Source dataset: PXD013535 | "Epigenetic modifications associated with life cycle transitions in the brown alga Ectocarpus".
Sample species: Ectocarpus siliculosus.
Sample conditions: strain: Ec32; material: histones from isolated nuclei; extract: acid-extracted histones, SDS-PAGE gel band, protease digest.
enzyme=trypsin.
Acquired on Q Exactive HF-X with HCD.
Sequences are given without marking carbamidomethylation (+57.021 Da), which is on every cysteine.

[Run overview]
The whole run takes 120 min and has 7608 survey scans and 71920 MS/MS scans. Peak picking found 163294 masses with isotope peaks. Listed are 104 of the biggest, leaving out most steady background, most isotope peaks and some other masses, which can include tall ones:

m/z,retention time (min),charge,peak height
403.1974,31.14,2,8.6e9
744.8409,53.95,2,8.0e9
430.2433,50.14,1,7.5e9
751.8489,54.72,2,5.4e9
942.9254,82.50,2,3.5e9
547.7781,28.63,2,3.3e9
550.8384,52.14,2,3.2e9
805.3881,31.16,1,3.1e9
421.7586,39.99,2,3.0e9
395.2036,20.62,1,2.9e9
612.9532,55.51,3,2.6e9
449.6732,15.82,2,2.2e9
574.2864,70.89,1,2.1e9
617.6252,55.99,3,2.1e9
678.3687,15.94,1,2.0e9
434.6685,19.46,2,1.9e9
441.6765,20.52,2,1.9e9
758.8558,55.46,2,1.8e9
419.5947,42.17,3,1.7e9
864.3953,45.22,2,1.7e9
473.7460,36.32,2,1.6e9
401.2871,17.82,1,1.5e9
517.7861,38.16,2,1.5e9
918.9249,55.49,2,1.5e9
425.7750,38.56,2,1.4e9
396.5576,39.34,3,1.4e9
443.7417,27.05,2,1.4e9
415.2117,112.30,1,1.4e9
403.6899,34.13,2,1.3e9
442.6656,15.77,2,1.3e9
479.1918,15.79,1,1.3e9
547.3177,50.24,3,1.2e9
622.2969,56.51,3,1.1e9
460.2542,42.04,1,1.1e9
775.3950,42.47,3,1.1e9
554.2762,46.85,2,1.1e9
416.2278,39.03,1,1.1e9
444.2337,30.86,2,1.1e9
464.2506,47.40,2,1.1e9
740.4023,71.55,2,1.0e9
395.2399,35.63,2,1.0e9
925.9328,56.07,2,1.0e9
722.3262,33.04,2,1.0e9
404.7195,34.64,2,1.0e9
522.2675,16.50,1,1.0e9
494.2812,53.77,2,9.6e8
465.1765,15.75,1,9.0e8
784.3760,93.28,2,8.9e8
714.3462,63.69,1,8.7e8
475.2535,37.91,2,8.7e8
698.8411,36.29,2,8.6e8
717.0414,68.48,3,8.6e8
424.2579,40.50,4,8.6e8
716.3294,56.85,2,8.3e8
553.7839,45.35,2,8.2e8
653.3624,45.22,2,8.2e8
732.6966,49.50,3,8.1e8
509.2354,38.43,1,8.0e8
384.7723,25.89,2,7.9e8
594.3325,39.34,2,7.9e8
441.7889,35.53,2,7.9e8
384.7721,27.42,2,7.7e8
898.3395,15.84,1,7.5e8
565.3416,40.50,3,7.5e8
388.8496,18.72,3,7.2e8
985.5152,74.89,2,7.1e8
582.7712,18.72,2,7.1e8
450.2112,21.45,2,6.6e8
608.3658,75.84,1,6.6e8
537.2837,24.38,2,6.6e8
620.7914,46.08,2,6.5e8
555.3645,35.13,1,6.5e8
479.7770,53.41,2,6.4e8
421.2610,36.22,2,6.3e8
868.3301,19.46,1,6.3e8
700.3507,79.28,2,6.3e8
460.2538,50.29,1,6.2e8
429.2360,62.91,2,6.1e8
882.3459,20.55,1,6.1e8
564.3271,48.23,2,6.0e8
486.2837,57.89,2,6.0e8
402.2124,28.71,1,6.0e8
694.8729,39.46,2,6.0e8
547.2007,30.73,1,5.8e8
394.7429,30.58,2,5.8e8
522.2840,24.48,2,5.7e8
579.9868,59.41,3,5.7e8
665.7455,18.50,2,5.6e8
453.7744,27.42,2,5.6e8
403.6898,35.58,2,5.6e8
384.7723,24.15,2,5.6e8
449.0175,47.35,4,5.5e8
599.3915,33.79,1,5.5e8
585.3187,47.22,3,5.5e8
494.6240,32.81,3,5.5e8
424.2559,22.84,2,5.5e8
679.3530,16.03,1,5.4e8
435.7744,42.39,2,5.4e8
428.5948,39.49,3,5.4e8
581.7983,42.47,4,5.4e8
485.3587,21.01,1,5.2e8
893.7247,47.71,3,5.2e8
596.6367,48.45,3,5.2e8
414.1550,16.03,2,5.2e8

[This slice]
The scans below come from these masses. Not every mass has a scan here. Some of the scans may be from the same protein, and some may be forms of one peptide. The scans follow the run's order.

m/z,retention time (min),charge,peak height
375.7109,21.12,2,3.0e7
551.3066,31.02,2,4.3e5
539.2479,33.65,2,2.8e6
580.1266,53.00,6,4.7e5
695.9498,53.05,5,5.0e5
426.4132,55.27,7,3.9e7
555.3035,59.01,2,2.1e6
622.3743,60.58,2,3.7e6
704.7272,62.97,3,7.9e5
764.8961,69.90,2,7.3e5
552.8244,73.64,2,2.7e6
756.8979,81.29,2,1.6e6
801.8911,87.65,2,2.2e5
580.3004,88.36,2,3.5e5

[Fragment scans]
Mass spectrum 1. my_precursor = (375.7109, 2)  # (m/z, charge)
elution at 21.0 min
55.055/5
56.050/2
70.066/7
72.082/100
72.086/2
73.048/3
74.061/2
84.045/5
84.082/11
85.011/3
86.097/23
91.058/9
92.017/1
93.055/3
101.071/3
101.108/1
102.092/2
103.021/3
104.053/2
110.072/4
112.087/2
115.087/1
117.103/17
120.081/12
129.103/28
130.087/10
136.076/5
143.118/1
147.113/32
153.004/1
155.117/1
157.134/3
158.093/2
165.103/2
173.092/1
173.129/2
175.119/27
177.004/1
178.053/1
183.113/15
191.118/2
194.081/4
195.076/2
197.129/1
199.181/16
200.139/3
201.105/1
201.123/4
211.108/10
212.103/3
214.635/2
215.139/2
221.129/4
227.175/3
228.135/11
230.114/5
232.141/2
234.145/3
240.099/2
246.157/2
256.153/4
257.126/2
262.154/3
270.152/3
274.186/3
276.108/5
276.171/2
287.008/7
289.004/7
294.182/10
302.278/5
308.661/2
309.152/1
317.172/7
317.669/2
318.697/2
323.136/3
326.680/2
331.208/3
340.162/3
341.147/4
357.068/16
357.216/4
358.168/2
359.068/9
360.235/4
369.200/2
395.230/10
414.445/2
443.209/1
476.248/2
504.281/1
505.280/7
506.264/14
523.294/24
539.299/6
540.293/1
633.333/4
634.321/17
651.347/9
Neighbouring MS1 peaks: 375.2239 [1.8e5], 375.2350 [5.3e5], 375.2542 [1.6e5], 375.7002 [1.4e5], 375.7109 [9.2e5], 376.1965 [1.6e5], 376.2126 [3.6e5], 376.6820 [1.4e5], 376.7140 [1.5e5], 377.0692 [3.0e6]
Proposed peptide: unidentified

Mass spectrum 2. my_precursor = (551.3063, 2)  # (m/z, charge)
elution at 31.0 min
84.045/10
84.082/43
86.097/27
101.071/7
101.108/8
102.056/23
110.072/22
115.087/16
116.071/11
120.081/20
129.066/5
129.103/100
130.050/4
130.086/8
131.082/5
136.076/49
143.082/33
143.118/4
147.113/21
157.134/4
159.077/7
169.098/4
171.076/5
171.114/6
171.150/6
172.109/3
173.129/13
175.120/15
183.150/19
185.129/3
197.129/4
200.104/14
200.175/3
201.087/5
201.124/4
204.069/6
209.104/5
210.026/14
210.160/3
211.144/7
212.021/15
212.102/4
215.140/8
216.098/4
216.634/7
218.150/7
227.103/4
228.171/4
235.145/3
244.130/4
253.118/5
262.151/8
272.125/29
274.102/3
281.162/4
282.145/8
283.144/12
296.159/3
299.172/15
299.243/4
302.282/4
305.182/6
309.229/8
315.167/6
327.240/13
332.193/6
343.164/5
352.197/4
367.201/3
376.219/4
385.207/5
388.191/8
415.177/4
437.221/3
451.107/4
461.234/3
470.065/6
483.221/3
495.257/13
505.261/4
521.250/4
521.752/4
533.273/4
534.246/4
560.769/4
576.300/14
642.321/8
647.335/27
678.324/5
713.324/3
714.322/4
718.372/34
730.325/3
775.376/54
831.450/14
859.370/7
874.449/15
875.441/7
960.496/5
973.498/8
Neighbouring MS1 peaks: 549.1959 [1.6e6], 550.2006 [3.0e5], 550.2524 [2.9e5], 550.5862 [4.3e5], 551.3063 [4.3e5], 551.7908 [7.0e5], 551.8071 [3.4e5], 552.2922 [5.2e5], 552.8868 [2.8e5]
Proposed peptide: KVVPWTESR
Probability: 0.99
Other contenders: none in contention
Protein: Acetyl-CoA carboxylase, partial (ACC, D7G0I9)
Matched peaks:
| m/z | ion |
|---|---|
| 84.045 | imm. E-18 |
| 84.082 | imm. K-17 |
| 101.108 | a1 |
| 102.056 | imm. E |
| 175.120 | y1 |
| 200.175 | a2 |
| 210.160 | b2-18 |
| 211.144 | b2-17 |
| 228.171 | b2 |
| 262.151 | y2 |
| 299.243 | a3 |
| 309.229 | b3-18 |
| 327.240 | b3 |
| 388.191 | y6(2+) |
| 678.324 | y5 |
| 775.376 | y6 |
| 874.449 | y7 |
Another precursor seems to contribute: AAELAAAEASAK, charge 2, m/z 551.79; its peaks: b2 143.082, y1 147.113, y2 218.150, b3 272.125, y3 305.182, y4 376.219, b4 385.207, y5 505.261, y6 576.300, y7 647.335, y8 718.372

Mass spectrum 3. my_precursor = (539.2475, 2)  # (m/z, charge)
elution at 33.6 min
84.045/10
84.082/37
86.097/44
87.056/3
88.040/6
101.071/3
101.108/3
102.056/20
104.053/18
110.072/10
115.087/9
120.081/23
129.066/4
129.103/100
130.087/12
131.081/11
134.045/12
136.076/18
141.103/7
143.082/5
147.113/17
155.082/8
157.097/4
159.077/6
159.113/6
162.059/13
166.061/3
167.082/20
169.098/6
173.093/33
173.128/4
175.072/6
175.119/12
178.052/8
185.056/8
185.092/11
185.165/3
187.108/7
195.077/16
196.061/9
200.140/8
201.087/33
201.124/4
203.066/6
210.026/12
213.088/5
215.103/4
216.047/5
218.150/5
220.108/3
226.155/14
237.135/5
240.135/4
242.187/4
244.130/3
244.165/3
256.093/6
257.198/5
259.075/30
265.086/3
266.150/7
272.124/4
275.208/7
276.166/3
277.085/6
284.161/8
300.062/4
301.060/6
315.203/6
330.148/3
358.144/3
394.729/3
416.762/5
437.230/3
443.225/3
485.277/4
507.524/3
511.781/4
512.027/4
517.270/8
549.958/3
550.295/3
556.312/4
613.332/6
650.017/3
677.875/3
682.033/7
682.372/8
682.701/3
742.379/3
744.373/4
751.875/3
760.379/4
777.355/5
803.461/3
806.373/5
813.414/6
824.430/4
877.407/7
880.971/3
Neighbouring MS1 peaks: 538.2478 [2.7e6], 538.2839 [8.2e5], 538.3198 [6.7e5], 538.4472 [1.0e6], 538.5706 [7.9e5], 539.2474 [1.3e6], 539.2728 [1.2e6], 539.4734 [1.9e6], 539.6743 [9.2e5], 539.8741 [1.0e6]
Proposed peptide: no reliable match

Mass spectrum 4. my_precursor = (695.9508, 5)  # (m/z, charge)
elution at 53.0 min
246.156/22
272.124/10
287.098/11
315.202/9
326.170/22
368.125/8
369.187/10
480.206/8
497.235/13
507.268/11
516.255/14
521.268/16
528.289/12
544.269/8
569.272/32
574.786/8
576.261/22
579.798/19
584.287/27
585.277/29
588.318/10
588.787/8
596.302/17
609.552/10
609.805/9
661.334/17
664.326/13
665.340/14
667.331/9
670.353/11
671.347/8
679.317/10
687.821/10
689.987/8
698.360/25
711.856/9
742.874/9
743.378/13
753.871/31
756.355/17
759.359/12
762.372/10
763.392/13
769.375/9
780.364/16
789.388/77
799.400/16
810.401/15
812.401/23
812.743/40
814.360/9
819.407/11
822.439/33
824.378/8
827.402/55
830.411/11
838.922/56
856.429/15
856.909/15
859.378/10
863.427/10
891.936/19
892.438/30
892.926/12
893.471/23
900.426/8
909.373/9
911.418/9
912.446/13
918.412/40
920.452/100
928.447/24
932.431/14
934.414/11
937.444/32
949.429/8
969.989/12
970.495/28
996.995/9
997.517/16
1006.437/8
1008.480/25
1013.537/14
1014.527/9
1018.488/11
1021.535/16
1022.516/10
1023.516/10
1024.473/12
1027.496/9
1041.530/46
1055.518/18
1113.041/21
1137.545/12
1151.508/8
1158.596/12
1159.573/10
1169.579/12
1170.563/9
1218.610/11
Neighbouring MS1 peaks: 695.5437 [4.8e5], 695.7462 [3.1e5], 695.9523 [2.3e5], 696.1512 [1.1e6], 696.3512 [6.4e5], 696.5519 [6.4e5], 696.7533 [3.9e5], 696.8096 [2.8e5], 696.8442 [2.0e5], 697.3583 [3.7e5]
Proposed peptide: LTEDLRQNAPLDGNVYVANAYHQAPHHYLR
Probability: 0.99
Other contenders: none in contention
Protein: RNA helicase (Esi_0028_0100, D8LK23)
Matched peaks:
| m/z | ion |
|---|---|
| 287.098 | internal-DGN |
| 326.170 | b3-18 |
| 497.235 | internal-PLDGN |
| 521.268 | b9(2+) |
| 579.798 | y9(2+) |
| 588.318 | y4 |
| 596.302 | internal-PLDGNV |
| 661.334 | y10(2+) |
| 753.871 | y12(2+) |
| 769.375 | b14(2+) |
| 789.388 | y13(2+) |
| 810.401 | b15-17(2+) |
| 812.401 | y21(3+) |
| 812.743 | y21(3+)+i |
| 822.439 | y6 |
| 830.411 | y14-17(2+) |
| 838.922 | y14(2+) |
| 891.936 | b16-17(2+) |
| 892.438 | b16-17(2+)+i |
| 893.471 | y7 |
| 920.452 | y15(2+) |
| 969.989 | y16(2+) |
| 970.495 | b8 |
| 1013.537 | a9 |
| 1018.488 | y17-17(2+) |
| 1021.535 | y8 |
| 1023.516 | b9-18 |
| 1041.530 | b9 |
| 1055.518 | y18(2+) |
| 1113.041 | y19(2+) |
| 1158.596 | y9 |
| 1159.573 | b21(2+) |
| 1169.579 | y20(2+) |

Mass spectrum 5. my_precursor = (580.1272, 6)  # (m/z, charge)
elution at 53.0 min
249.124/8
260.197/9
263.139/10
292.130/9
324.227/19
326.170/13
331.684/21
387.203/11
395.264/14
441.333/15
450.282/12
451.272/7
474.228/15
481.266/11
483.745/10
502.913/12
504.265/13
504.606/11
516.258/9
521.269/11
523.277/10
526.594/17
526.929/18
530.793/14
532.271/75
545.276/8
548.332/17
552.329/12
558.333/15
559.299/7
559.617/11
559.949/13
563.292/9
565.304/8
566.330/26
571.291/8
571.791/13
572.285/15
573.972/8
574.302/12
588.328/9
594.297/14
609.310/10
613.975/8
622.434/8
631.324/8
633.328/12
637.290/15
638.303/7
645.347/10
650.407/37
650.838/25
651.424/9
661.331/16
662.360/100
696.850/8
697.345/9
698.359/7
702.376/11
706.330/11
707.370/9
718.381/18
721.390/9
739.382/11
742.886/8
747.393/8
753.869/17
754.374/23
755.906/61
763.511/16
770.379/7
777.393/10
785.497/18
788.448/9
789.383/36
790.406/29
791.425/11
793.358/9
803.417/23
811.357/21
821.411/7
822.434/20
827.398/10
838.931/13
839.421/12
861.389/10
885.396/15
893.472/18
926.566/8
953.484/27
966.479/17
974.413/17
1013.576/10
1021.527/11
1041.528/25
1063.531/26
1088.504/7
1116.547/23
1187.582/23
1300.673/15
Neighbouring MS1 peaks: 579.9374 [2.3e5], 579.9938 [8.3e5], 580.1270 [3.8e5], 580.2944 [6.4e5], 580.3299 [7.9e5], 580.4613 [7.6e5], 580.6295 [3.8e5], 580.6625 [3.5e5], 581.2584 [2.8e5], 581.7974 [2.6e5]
The same neutral mass as scan 4, in a different charge state and at about the same time. The peaks in common include that scan's y4, y6, y7, y8, y10(2+), y12(2+), y13(2+) and y14(2+).
Proposed peptide: LTEDLRQNAPLDGNVYVANAYHQAPHHYLR
Probability: 0.90
Other contenders: none in contention
Protein: RNA helicase (Esi_0028_0100, D8LK23)
Matched peaks:
| m/z | ion |
|---|---|
| 326.170 | b3-18 |
| 451.272 | y3 |
| 502.913 | y12(3+) |
| 521.269 | b9(2+) |
| 526.594 | y13(3+) |
| 526.929 | y13(3+)+i |
| 559.617 | y14(3+) |
| 559.949 | y14(3+)+i |
| 571.291 | y4-17 |
| 572.285 | b5 |
| 588.328 | y4 |
| 613.975 | y15(3+) |
| 661.331 | y10(2+) |
| 696.850 | y11(2+) |
| 697.345 | y11(2+)+i |
| 753.869 | y12(2+) |
| 754.374 | y12(2+)+i |
| 789.383 | y13(2+) |
| 822.434 | y6 |
| 838.931 | y14(2+) |
| 839.421 | b7-17 |
| 893.472 | y7 |
| 953.484 | b8-17 |
| 1021.527 | y8 |
| 1041.528 | b9 |
| 1063.531 | b28(3+) |
Another precursor seems to contribute: RTESYSSYIYKVLK, charge 3, m/z 579.65; its peaks: y2 260.197, b4 474.228, b5 637.290, y6 763.511, b7 811.357, y7 926.566, b8 974.413

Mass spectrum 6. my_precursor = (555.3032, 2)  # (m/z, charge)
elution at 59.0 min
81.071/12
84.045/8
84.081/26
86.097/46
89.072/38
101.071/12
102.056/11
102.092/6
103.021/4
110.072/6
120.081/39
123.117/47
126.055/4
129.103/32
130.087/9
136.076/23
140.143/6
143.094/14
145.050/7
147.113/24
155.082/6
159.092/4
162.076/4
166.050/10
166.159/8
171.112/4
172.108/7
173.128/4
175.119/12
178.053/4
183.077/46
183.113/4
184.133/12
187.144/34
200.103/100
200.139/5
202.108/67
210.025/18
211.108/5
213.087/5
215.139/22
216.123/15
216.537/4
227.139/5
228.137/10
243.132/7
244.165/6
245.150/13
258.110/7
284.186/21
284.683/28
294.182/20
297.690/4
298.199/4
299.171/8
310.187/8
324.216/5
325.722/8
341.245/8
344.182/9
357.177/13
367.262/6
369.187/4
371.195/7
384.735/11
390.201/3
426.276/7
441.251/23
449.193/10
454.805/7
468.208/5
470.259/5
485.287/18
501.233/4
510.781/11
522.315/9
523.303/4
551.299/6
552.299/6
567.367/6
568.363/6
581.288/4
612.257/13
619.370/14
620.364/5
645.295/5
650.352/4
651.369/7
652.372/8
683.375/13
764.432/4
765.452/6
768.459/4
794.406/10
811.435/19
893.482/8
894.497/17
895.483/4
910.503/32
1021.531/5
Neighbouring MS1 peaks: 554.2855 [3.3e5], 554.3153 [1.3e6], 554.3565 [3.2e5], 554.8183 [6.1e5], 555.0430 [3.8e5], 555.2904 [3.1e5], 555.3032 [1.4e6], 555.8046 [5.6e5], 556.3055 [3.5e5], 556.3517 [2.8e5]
Proposed peptide: AQVQEIFFK
Probability: 0.99
Other contenders: none in contention
Protein: RNA helicase (Esi_0028_0100, D8LK23)
Matched peaks:
| m/z | ion |
|---|---|
| 84.045 | imm. E-18 |
| 84.081 | imm. K-17 |
| 86.097 | imm. L/I |
| 101.071 | imm. Q |
| 102.056 | imm. E |
| 120.081 | imm. F |
| 129.103 | y1-18 |
| 130.087 | y1-17 |
| 147.113 | y1 |
| 172.108 | a2 |
| 183.077 | b2-17 |
| 200.103 | b2 |
| 294.182 | y2 |
| 299.171 | b3 |
| 357.177 | internal-VQE |
| 371.195 | internal-QEI |
| 390.201 | internal-EIF |
| 441.251 | y3 |
| 470.259 | internal-VQEI |
| 510.781 | y8-18(2+) |
| 683.375 | y5 |
| 794.406 | y6-17 |
| 811.435 | y6 |
| 893.482 | y7-17 |
| 910.503 | y7 |
| 1021.531 | y8-17 |

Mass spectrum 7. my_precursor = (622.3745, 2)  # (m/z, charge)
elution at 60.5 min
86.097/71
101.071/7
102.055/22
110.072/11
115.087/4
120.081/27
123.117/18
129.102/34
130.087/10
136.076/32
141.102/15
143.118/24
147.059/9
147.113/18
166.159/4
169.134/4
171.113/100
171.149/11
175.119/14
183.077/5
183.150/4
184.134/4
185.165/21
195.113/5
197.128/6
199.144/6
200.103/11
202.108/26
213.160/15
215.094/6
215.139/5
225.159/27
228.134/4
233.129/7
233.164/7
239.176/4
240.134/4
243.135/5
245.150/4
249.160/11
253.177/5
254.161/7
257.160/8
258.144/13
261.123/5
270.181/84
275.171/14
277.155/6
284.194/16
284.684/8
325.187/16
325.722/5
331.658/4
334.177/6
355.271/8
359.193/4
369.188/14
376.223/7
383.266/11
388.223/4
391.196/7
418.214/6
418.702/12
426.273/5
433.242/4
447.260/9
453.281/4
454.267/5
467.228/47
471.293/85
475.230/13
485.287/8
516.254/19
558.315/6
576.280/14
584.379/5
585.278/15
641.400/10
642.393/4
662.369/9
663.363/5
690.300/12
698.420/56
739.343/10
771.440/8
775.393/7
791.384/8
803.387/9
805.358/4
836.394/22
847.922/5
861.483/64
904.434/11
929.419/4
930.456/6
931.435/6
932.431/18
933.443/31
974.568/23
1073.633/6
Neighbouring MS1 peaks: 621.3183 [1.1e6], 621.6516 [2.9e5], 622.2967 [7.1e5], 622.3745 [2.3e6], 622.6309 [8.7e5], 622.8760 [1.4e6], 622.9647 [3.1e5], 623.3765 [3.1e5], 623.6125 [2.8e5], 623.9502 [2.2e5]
Proposed peptide: VAVLYGGLPVQK
Probability: 0.99
Other contenders: none in contention
Protein: RNA helicase (Esi_0028_0100, D8LK23)
Matched peaks:
| m/z | ion |
|---|---|
| 86.097 | imm. L/I |
| 101.071 | imm. Q |
| 129.102 | y1-18 |
| 130.087 | y1-17 |
| 136.076 | imm. Y |
| 143.118 | a2 |
| 147.113 | y1 |
| 169.134 | internal-PV-28 |
| 171.113 | b2 |
| 185.165 | internal-VL-28 |
| 197.128 | internal-PV |
| 213.160 | internal-VL |
| 228.134 | internal-VQ |
| 249.160 | internal-LY-28 |
| 257.160 | y2-18 |
| 258.144 | y2-17 |
| 270.181 | b3 |
| 275.171 | y2 |
| 277.155 | internal-LY |
| 284.194 | internal-AVL |
| 325.187 | internal-PVQ |
| 334.177 | internal-LYG |
| 355.271 | a4 |
| 376.223 | internal-VLY |
| 383.266 | b4 |
| 391.196 | internal-LYGG |
| 433.242 | internal-VLYG |
| 447.260 | internal-AVLY |
| 453.281 | y4-18 |
| 454.267 | y4-17 |
| 471.293 | y4 |
| 584.379 | y5 |
| 641.400 | y6 |
| 698.420 | y7 |
| 861.483 | y8 |
| 974.568 | y9 |
| 1073.633 | y10 |

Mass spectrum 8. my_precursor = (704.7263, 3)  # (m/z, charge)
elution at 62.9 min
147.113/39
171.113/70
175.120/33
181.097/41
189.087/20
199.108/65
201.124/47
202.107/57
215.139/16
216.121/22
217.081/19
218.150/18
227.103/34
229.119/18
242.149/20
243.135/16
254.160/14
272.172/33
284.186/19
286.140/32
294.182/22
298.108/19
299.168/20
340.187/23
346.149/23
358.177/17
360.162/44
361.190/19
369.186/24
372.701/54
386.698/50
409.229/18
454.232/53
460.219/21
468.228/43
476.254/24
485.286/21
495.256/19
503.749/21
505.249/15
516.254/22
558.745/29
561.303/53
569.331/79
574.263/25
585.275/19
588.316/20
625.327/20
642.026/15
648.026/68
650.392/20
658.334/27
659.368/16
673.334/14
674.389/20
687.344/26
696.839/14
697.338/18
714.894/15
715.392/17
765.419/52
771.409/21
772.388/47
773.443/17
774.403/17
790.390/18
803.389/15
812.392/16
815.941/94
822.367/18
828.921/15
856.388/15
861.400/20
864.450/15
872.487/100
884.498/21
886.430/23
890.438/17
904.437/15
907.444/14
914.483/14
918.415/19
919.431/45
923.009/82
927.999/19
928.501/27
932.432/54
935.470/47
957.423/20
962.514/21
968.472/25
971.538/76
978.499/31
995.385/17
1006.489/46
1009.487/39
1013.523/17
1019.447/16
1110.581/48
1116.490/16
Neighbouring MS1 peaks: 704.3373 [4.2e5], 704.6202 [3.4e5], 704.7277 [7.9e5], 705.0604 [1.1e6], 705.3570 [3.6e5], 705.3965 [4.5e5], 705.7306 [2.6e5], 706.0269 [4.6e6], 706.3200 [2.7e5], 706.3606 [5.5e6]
Proposed peptide: GIPTLTTIDRDGVVINQTAK
Probability: 0.99
Other contenders: none in contention
Protein: Thioredoxin domain-containing protein (Esi_0010_0091, D8LC01)
Matched peaks:
| m/z | ion |
|---|---|
| 147.113 | y1 |
| 171.113 | b2 |
| 201.124 | y2-17 |
| 218.150 | y2 |
| 561.303 | y5 |
| 648.026 | y18(3+) |
| 674.389 | y6 |
| 714.894 | y13(2+) |
| 715.392 | y13(2+)+i |
| 765.419 | y14(2+) |
| 773.443 | y7 |
| 815.941 | y15(2+) |
| 872.487 | y16(2+) |
| 914.483 | y17-17(2+) |
| 923.009 | y17(2+) |
| 971.538 | y18(2+) |

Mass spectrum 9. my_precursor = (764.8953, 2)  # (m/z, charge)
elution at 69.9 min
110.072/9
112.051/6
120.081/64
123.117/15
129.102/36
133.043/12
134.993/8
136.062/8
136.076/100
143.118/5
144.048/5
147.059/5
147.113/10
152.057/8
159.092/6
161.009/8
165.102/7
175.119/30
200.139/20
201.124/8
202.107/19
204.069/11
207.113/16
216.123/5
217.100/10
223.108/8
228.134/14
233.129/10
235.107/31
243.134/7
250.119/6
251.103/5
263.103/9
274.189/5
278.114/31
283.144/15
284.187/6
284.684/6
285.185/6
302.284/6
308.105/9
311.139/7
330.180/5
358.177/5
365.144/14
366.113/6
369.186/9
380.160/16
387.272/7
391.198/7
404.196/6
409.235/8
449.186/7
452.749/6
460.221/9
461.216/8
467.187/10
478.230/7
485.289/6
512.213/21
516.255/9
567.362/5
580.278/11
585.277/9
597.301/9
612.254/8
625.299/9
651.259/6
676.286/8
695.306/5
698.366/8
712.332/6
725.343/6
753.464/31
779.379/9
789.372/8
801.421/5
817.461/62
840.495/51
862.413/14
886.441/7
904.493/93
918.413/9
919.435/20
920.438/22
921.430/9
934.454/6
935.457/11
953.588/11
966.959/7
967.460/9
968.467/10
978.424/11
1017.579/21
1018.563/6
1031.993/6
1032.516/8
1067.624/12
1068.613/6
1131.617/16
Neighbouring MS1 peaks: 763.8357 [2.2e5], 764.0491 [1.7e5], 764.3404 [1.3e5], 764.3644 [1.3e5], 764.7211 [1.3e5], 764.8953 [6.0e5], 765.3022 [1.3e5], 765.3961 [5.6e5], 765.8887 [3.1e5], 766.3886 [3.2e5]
Proposed peptide: FSYNISPM[Oxidation]SVLVR
Probability: 0.99
Other contenders: none in contention
Protein: RNA helicase (Esi_0028_0100, D8LK23)
Matched peaks:
| m/z | ion |
|---|---|
| 120.081 | imm. F |
| 136.076 | imm. Y |
| 175.119 | y1 |
| 207.113 | a2 |
| 217.100 | b2-18 |
| 235.107 | b2 |
| 274.189 | y2 |
| 365.144 | internal-SYN |
| 380.160 | b3-18 |
| 387.272 | y3 |
| 391.198 | internal-YNI |
| 409.235 | y7(2+) |
| 452.749 | y8(2+) |
| 478.230 | internal-SYNI |
| 512.213 | b4 |
| 597.301 | a5 |
| 625.299 | b5 |
| 695.306 | b6-17 |
| 712.332 | b6 |
| 753.464 | y7-64 |
| 817.461 | y7 |
| 840.495 | y8-64 |
| 904.493 | y8 |
| 1017.579 | y9 |
| 1067.624 | y10-64 |
| 1131.617 | y10 |

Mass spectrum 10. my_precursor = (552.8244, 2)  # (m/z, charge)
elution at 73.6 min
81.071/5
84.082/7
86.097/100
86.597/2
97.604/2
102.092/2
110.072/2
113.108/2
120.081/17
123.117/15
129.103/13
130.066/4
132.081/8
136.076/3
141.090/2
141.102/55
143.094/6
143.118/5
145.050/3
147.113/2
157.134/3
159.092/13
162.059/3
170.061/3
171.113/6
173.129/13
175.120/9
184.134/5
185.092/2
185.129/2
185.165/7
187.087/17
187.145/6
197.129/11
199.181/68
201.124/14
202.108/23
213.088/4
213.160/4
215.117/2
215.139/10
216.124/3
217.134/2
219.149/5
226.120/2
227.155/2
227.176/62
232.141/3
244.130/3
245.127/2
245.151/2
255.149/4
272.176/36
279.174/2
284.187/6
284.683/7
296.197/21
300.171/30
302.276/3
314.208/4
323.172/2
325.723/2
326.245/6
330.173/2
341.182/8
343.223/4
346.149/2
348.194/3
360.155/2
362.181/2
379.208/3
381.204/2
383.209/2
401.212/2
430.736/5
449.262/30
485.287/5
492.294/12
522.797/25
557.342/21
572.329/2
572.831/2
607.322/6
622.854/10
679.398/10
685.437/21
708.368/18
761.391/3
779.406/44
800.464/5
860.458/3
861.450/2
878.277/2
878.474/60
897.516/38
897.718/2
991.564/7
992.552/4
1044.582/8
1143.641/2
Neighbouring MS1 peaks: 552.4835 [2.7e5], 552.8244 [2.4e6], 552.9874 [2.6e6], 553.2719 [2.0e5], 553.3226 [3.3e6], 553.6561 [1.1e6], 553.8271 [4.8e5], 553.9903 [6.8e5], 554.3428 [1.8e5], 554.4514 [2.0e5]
Proposed peptide: ILVATDLFGR
Probability: 0.99
Other contenders: none in contention
Protein: RNA helicase (Esi_0028_0100, D8LK23)
Matched peaks:
| m/z | ion |
|---|---|
| 86.097 | imm. L/I |
| 120.081 | imm. F |
| 143.118 | internal-VA-28 |
| 171.113 | internal-VA |
| 175.120 | y1 |
| 185.165 | internal-LV-28 |
| 199.181 | a2 |
| 213.160 | internal-LV |
| 215.117 | y2-17 |
| 227.176 | b2 |
| 232.141 | y2 |
| 326.245 | b3 |
| 362.181 | y3-17 |
| 379.208 | y3 |
| 381.204 | y7-18(2+) |
| 430.736 | y8-18(2+) |
| 492.294 | y4 |
| 607.322 | y5 |
| 708.368 | y6 |
| 761.391 | y7-18 |
| 779.406 | y7 |
| 860.458 | y8-18 |
| 861.450 | y8-17 |
| 878.474 | y8 |
| 991.564 | y9 |

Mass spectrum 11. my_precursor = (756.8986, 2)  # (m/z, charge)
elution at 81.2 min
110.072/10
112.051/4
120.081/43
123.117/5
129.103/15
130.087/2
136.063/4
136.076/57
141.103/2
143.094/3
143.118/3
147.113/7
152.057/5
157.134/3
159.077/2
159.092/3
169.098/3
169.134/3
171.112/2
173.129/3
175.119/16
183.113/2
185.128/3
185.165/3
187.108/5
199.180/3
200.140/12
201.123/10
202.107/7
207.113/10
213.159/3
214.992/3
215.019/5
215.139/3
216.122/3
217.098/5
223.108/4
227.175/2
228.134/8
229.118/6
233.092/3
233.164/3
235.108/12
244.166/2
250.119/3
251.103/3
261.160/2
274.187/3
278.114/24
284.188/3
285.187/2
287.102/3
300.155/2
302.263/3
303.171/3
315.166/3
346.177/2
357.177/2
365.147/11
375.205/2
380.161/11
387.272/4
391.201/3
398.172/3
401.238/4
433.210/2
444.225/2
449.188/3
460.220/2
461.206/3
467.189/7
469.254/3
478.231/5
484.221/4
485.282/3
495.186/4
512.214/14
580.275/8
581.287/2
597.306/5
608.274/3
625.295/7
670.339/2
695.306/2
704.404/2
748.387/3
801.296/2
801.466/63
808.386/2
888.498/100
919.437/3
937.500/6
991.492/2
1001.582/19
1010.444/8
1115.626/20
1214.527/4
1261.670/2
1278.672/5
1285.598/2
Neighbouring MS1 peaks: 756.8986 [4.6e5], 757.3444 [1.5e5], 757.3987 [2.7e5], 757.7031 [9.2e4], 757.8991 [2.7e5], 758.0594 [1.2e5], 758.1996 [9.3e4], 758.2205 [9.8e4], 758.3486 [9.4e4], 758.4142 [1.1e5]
Compared with scan 9, the neutral mass is about 15.99 Da lighter. Recurring here: that scan's b2, b4, b5, y1, y2 and y3. Shifted by that mass, divided by the ion's charge: scan 9's y7 to 801.466, y7(2+) to 401.238, y8 to 888.498, y9 to 1001.582, y10 to 1115.626.
Proposed peptide: FSYNISPMSVLVR
Probability: 0.99
Other contenders: none in contention
Protein: RNA helicase (Esi_0028_0100, D8LK23)
Matched peaks:
| m/z | ion |
|---|---|
| 120.081 | imm. F |
| 136.076 | imm. Y |
| 169.098 | internal-SV-18 |
| 173.129 | internal-IS-28 |
| 175.119 | y1 |
| 183.113 | internal-IS-18 |
| 185.165 | internal-VL-28 |
| 187.108 | internal-SV |
| 200.140 | internal-NI-28 |
| 201.123 | internal-IS |
| 207.113 | a2 |
| 213.159 | internal-VL |
| 217.098 | b2-18 |
| 223.108 | internal-SY-28 |
| 228.134 | internal-NI |
| 233.092 | internal-SY-18 |
| 235.108 | b2 |
| 250.119 | internal-YN-28 |
| 251.103 | internal-SY |
| 274.187 | y2 |
| 278.114 | internal-YN |
| 315.166 | internal-NIS |
| 365.147 | internal-SYN |
| 380.161 | b3-18 |
| 387.272 | y3 |
| 391.201 | internal-YNI |
| 398.172 | b3 |
| 401.238 | y7(2+) |
| 478.231 | internal-SYNI |
| 484.221 | a4 |
| 495.186 | b4-17 |
| 512.214 | b4 |
| 597.306 | a5 |
| 608.274 | b5-17 |
| 625.295 | b5 |
| 695.306 | b6-17 |
| 748.387 | p-17(2+) |
| 801.466 | y7 |
| 888.498 | y8 |
| 1001.582 | y9 |
| 1115.626 | y10 |
| 1261.670 | y11-17 |
Another precursor seems to contribute: DLAGFSDEDFLER, charge 2, m/z 757.35; its peaks: b2 229.118, b3 300.155, b4 357.177, y6 808.386, y8 1010.444, y10 1214.527

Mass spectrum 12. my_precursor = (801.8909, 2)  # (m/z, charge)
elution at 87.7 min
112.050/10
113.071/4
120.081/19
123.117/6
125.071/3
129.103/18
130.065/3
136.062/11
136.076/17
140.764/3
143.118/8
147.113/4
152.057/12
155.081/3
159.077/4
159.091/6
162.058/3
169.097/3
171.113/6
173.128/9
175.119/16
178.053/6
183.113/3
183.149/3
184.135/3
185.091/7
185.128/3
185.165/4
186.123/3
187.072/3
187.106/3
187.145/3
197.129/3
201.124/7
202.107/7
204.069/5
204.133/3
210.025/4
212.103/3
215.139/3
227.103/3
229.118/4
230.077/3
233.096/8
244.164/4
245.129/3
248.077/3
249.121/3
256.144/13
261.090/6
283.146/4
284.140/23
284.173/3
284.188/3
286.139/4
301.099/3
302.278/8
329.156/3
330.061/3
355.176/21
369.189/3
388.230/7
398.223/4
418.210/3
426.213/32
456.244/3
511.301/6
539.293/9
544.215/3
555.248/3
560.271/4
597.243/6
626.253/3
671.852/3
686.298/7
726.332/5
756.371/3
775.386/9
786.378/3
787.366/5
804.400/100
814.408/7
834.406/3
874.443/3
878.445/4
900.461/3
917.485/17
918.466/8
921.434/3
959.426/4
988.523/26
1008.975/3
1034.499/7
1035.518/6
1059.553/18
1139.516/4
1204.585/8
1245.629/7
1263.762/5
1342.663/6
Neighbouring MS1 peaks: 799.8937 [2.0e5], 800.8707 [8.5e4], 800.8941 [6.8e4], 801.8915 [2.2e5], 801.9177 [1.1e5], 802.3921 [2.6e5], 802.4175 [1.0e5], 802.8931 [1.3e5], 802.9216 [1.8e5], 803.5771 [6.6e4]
Proposed peptide: EMPWAAIPFGDVNR
Probability: 0.99
Other contenders: none in contention
Protein: Thioredoxin domain-containing protein (Esi_0010_0091, D8LC01)
Matched peaks:
| m/z | ion |
|---|---|
| 120.081 | imm. F |
| 159.091 | imm. W |
| 175.119 | y1 |
| 233.096 | a2 |
| 261.090 | b2 |
| 355.176 | internal-PWA |
| 388.230 | y3 |
| 426.213 | internal-PWAA |
| 544.215 | b4 |
| 560.271 | y5 |
| 597.243 | b5-18 |
| 671.852 | y12(2+) |
| 686.298 | b6 |
| 786.378 | y7-18 |
| 787.366 | y7-17 |
| 804.400 | y7 |
| 900.461 | y8-17 |
| 917.485 | y8 |
| 988.523 | y9 |
| 1059.553 | y10 |
| 1245.629 | y11 |

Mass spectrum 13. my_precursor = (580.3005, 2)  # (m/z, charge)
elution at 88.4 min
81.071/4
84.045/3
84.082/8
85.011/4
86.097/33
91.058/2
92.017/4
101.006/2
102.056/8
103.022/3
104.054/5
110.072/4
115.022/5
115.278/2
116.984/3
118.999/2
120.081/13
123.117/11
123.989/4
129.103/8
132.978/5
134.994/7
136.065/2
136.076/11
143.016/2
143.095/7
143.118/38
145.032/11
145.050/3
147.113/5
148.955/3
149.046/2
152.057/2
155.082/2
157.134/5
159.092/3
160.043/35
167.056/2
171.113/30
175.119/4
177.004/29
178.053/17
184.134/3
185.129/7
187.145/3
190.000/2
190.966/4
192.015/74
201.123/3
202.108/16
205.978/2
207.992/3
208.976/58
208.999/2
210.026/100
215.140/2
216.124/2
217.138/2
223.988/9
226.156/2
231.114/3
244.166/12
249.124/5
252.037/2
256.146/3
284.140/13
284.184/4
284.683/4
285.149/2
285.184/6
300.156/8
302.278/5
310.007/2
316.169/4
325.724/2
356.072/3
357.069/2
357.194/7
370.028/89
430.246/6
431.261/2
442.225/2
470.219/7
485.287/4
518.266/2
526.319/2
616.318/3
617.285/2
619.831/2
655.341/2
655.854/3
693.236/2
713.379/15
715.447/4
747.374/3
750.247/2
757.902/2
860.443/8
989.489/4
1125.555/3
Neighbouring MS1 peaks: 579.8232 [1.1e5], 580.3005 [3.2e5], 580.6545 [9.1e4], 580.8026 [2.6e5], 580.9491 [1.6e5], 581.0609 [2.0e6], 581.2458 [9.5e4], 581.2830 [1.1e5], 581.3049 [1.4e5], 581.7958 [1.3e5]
Proposed peptide: GLEFPWWPK
Probability: 0.99
Other contenders: none in contention
Protein: Thioredoxin domain-containing protein (Esi_0010_0091, D8LC01)
Matched peaks:
| m/z | ion |
|---|---|
| 84.045 | imm. E-18 |
| 84.082 | imm. K-17 |
| 86.097 | imm. L/I |
| 102.056 | imm. E |
| 120.081 | imm. F |
| 129.103 | y1-18 |
| 143.118 | a2 |
| 147.113 | y1 |
| 159.092 | imm. W |
| 171.113 | b2 |
| 226.156 | y2-18 |
| 244.166 | y2 |
| 300.156 | b3 |
| 357.194 | y5(2+) |
| 430.246 | y3 |
| 470.219 | internal-PWW |
| 617.285 | internal-FPWW |
| 713.379 | y5 |
| 860.443 | y6 |
| 989.489 | y7 |

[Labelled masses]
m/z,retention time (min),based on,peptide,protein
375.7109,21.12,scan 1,unknown,-
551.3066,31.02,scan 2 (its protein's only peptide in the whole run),KVVPWTESR,ACC (rests on one peptide)
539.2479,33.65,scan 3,unknown,-
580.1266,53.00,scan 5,LTEDLRQNAPLDGNVYVANAYHQAPHHYLR,RNA helicase (D8LK23)
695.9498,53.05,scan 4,LTEDLRQNAPLDGNVYVANAYHQAPHHYLR,RNA helicase (D8LK23)
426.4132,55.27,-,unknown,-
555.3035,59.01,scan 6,AQVQEIFFK,RNA helicase (D8LK23)
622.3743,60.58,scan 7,VAVLYGGLPVQK,RNA helicase (D8LK23)
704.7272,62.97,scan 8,GIPTLTTIDRDGVVINQTAK,Thioredoxin domain-containing protein (D8LC01)
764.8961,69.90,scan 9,FSYNISPM[Oxidation]SVLVR,RNA helicase (D8LK23)
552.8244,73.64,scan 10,ILVATDLFGR,RNA helicase (D8LK23)
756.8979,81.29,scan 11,FSYNISPMSVLVR,RNA helicase (D8LK23)
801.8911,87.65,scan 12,EMPWAAIPFGDVNR,Thioredoxin domain-containing protein (D8LC01)
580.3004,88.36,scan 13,GLEFPWWPK,Thioredoxin domain-containing protein (D8LC01)

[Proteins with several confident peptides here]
- Scans 4, 5, 6, 7, 9, 10 and 11: 5 peptides of RNA helicase (Esi_0028_0100, D8LK23). These scans cover residues 159-170, 223-231, 355-364, 742-771 and 810-822 of its 865 residues.
- Scans 8, 12 and 13: 3 peptides of Thioredoxin domain-containing protein (Esi_0010_0091, D8LC01). These scans cover residues 227-240, 252-271 and 280-288 of its 428 residues.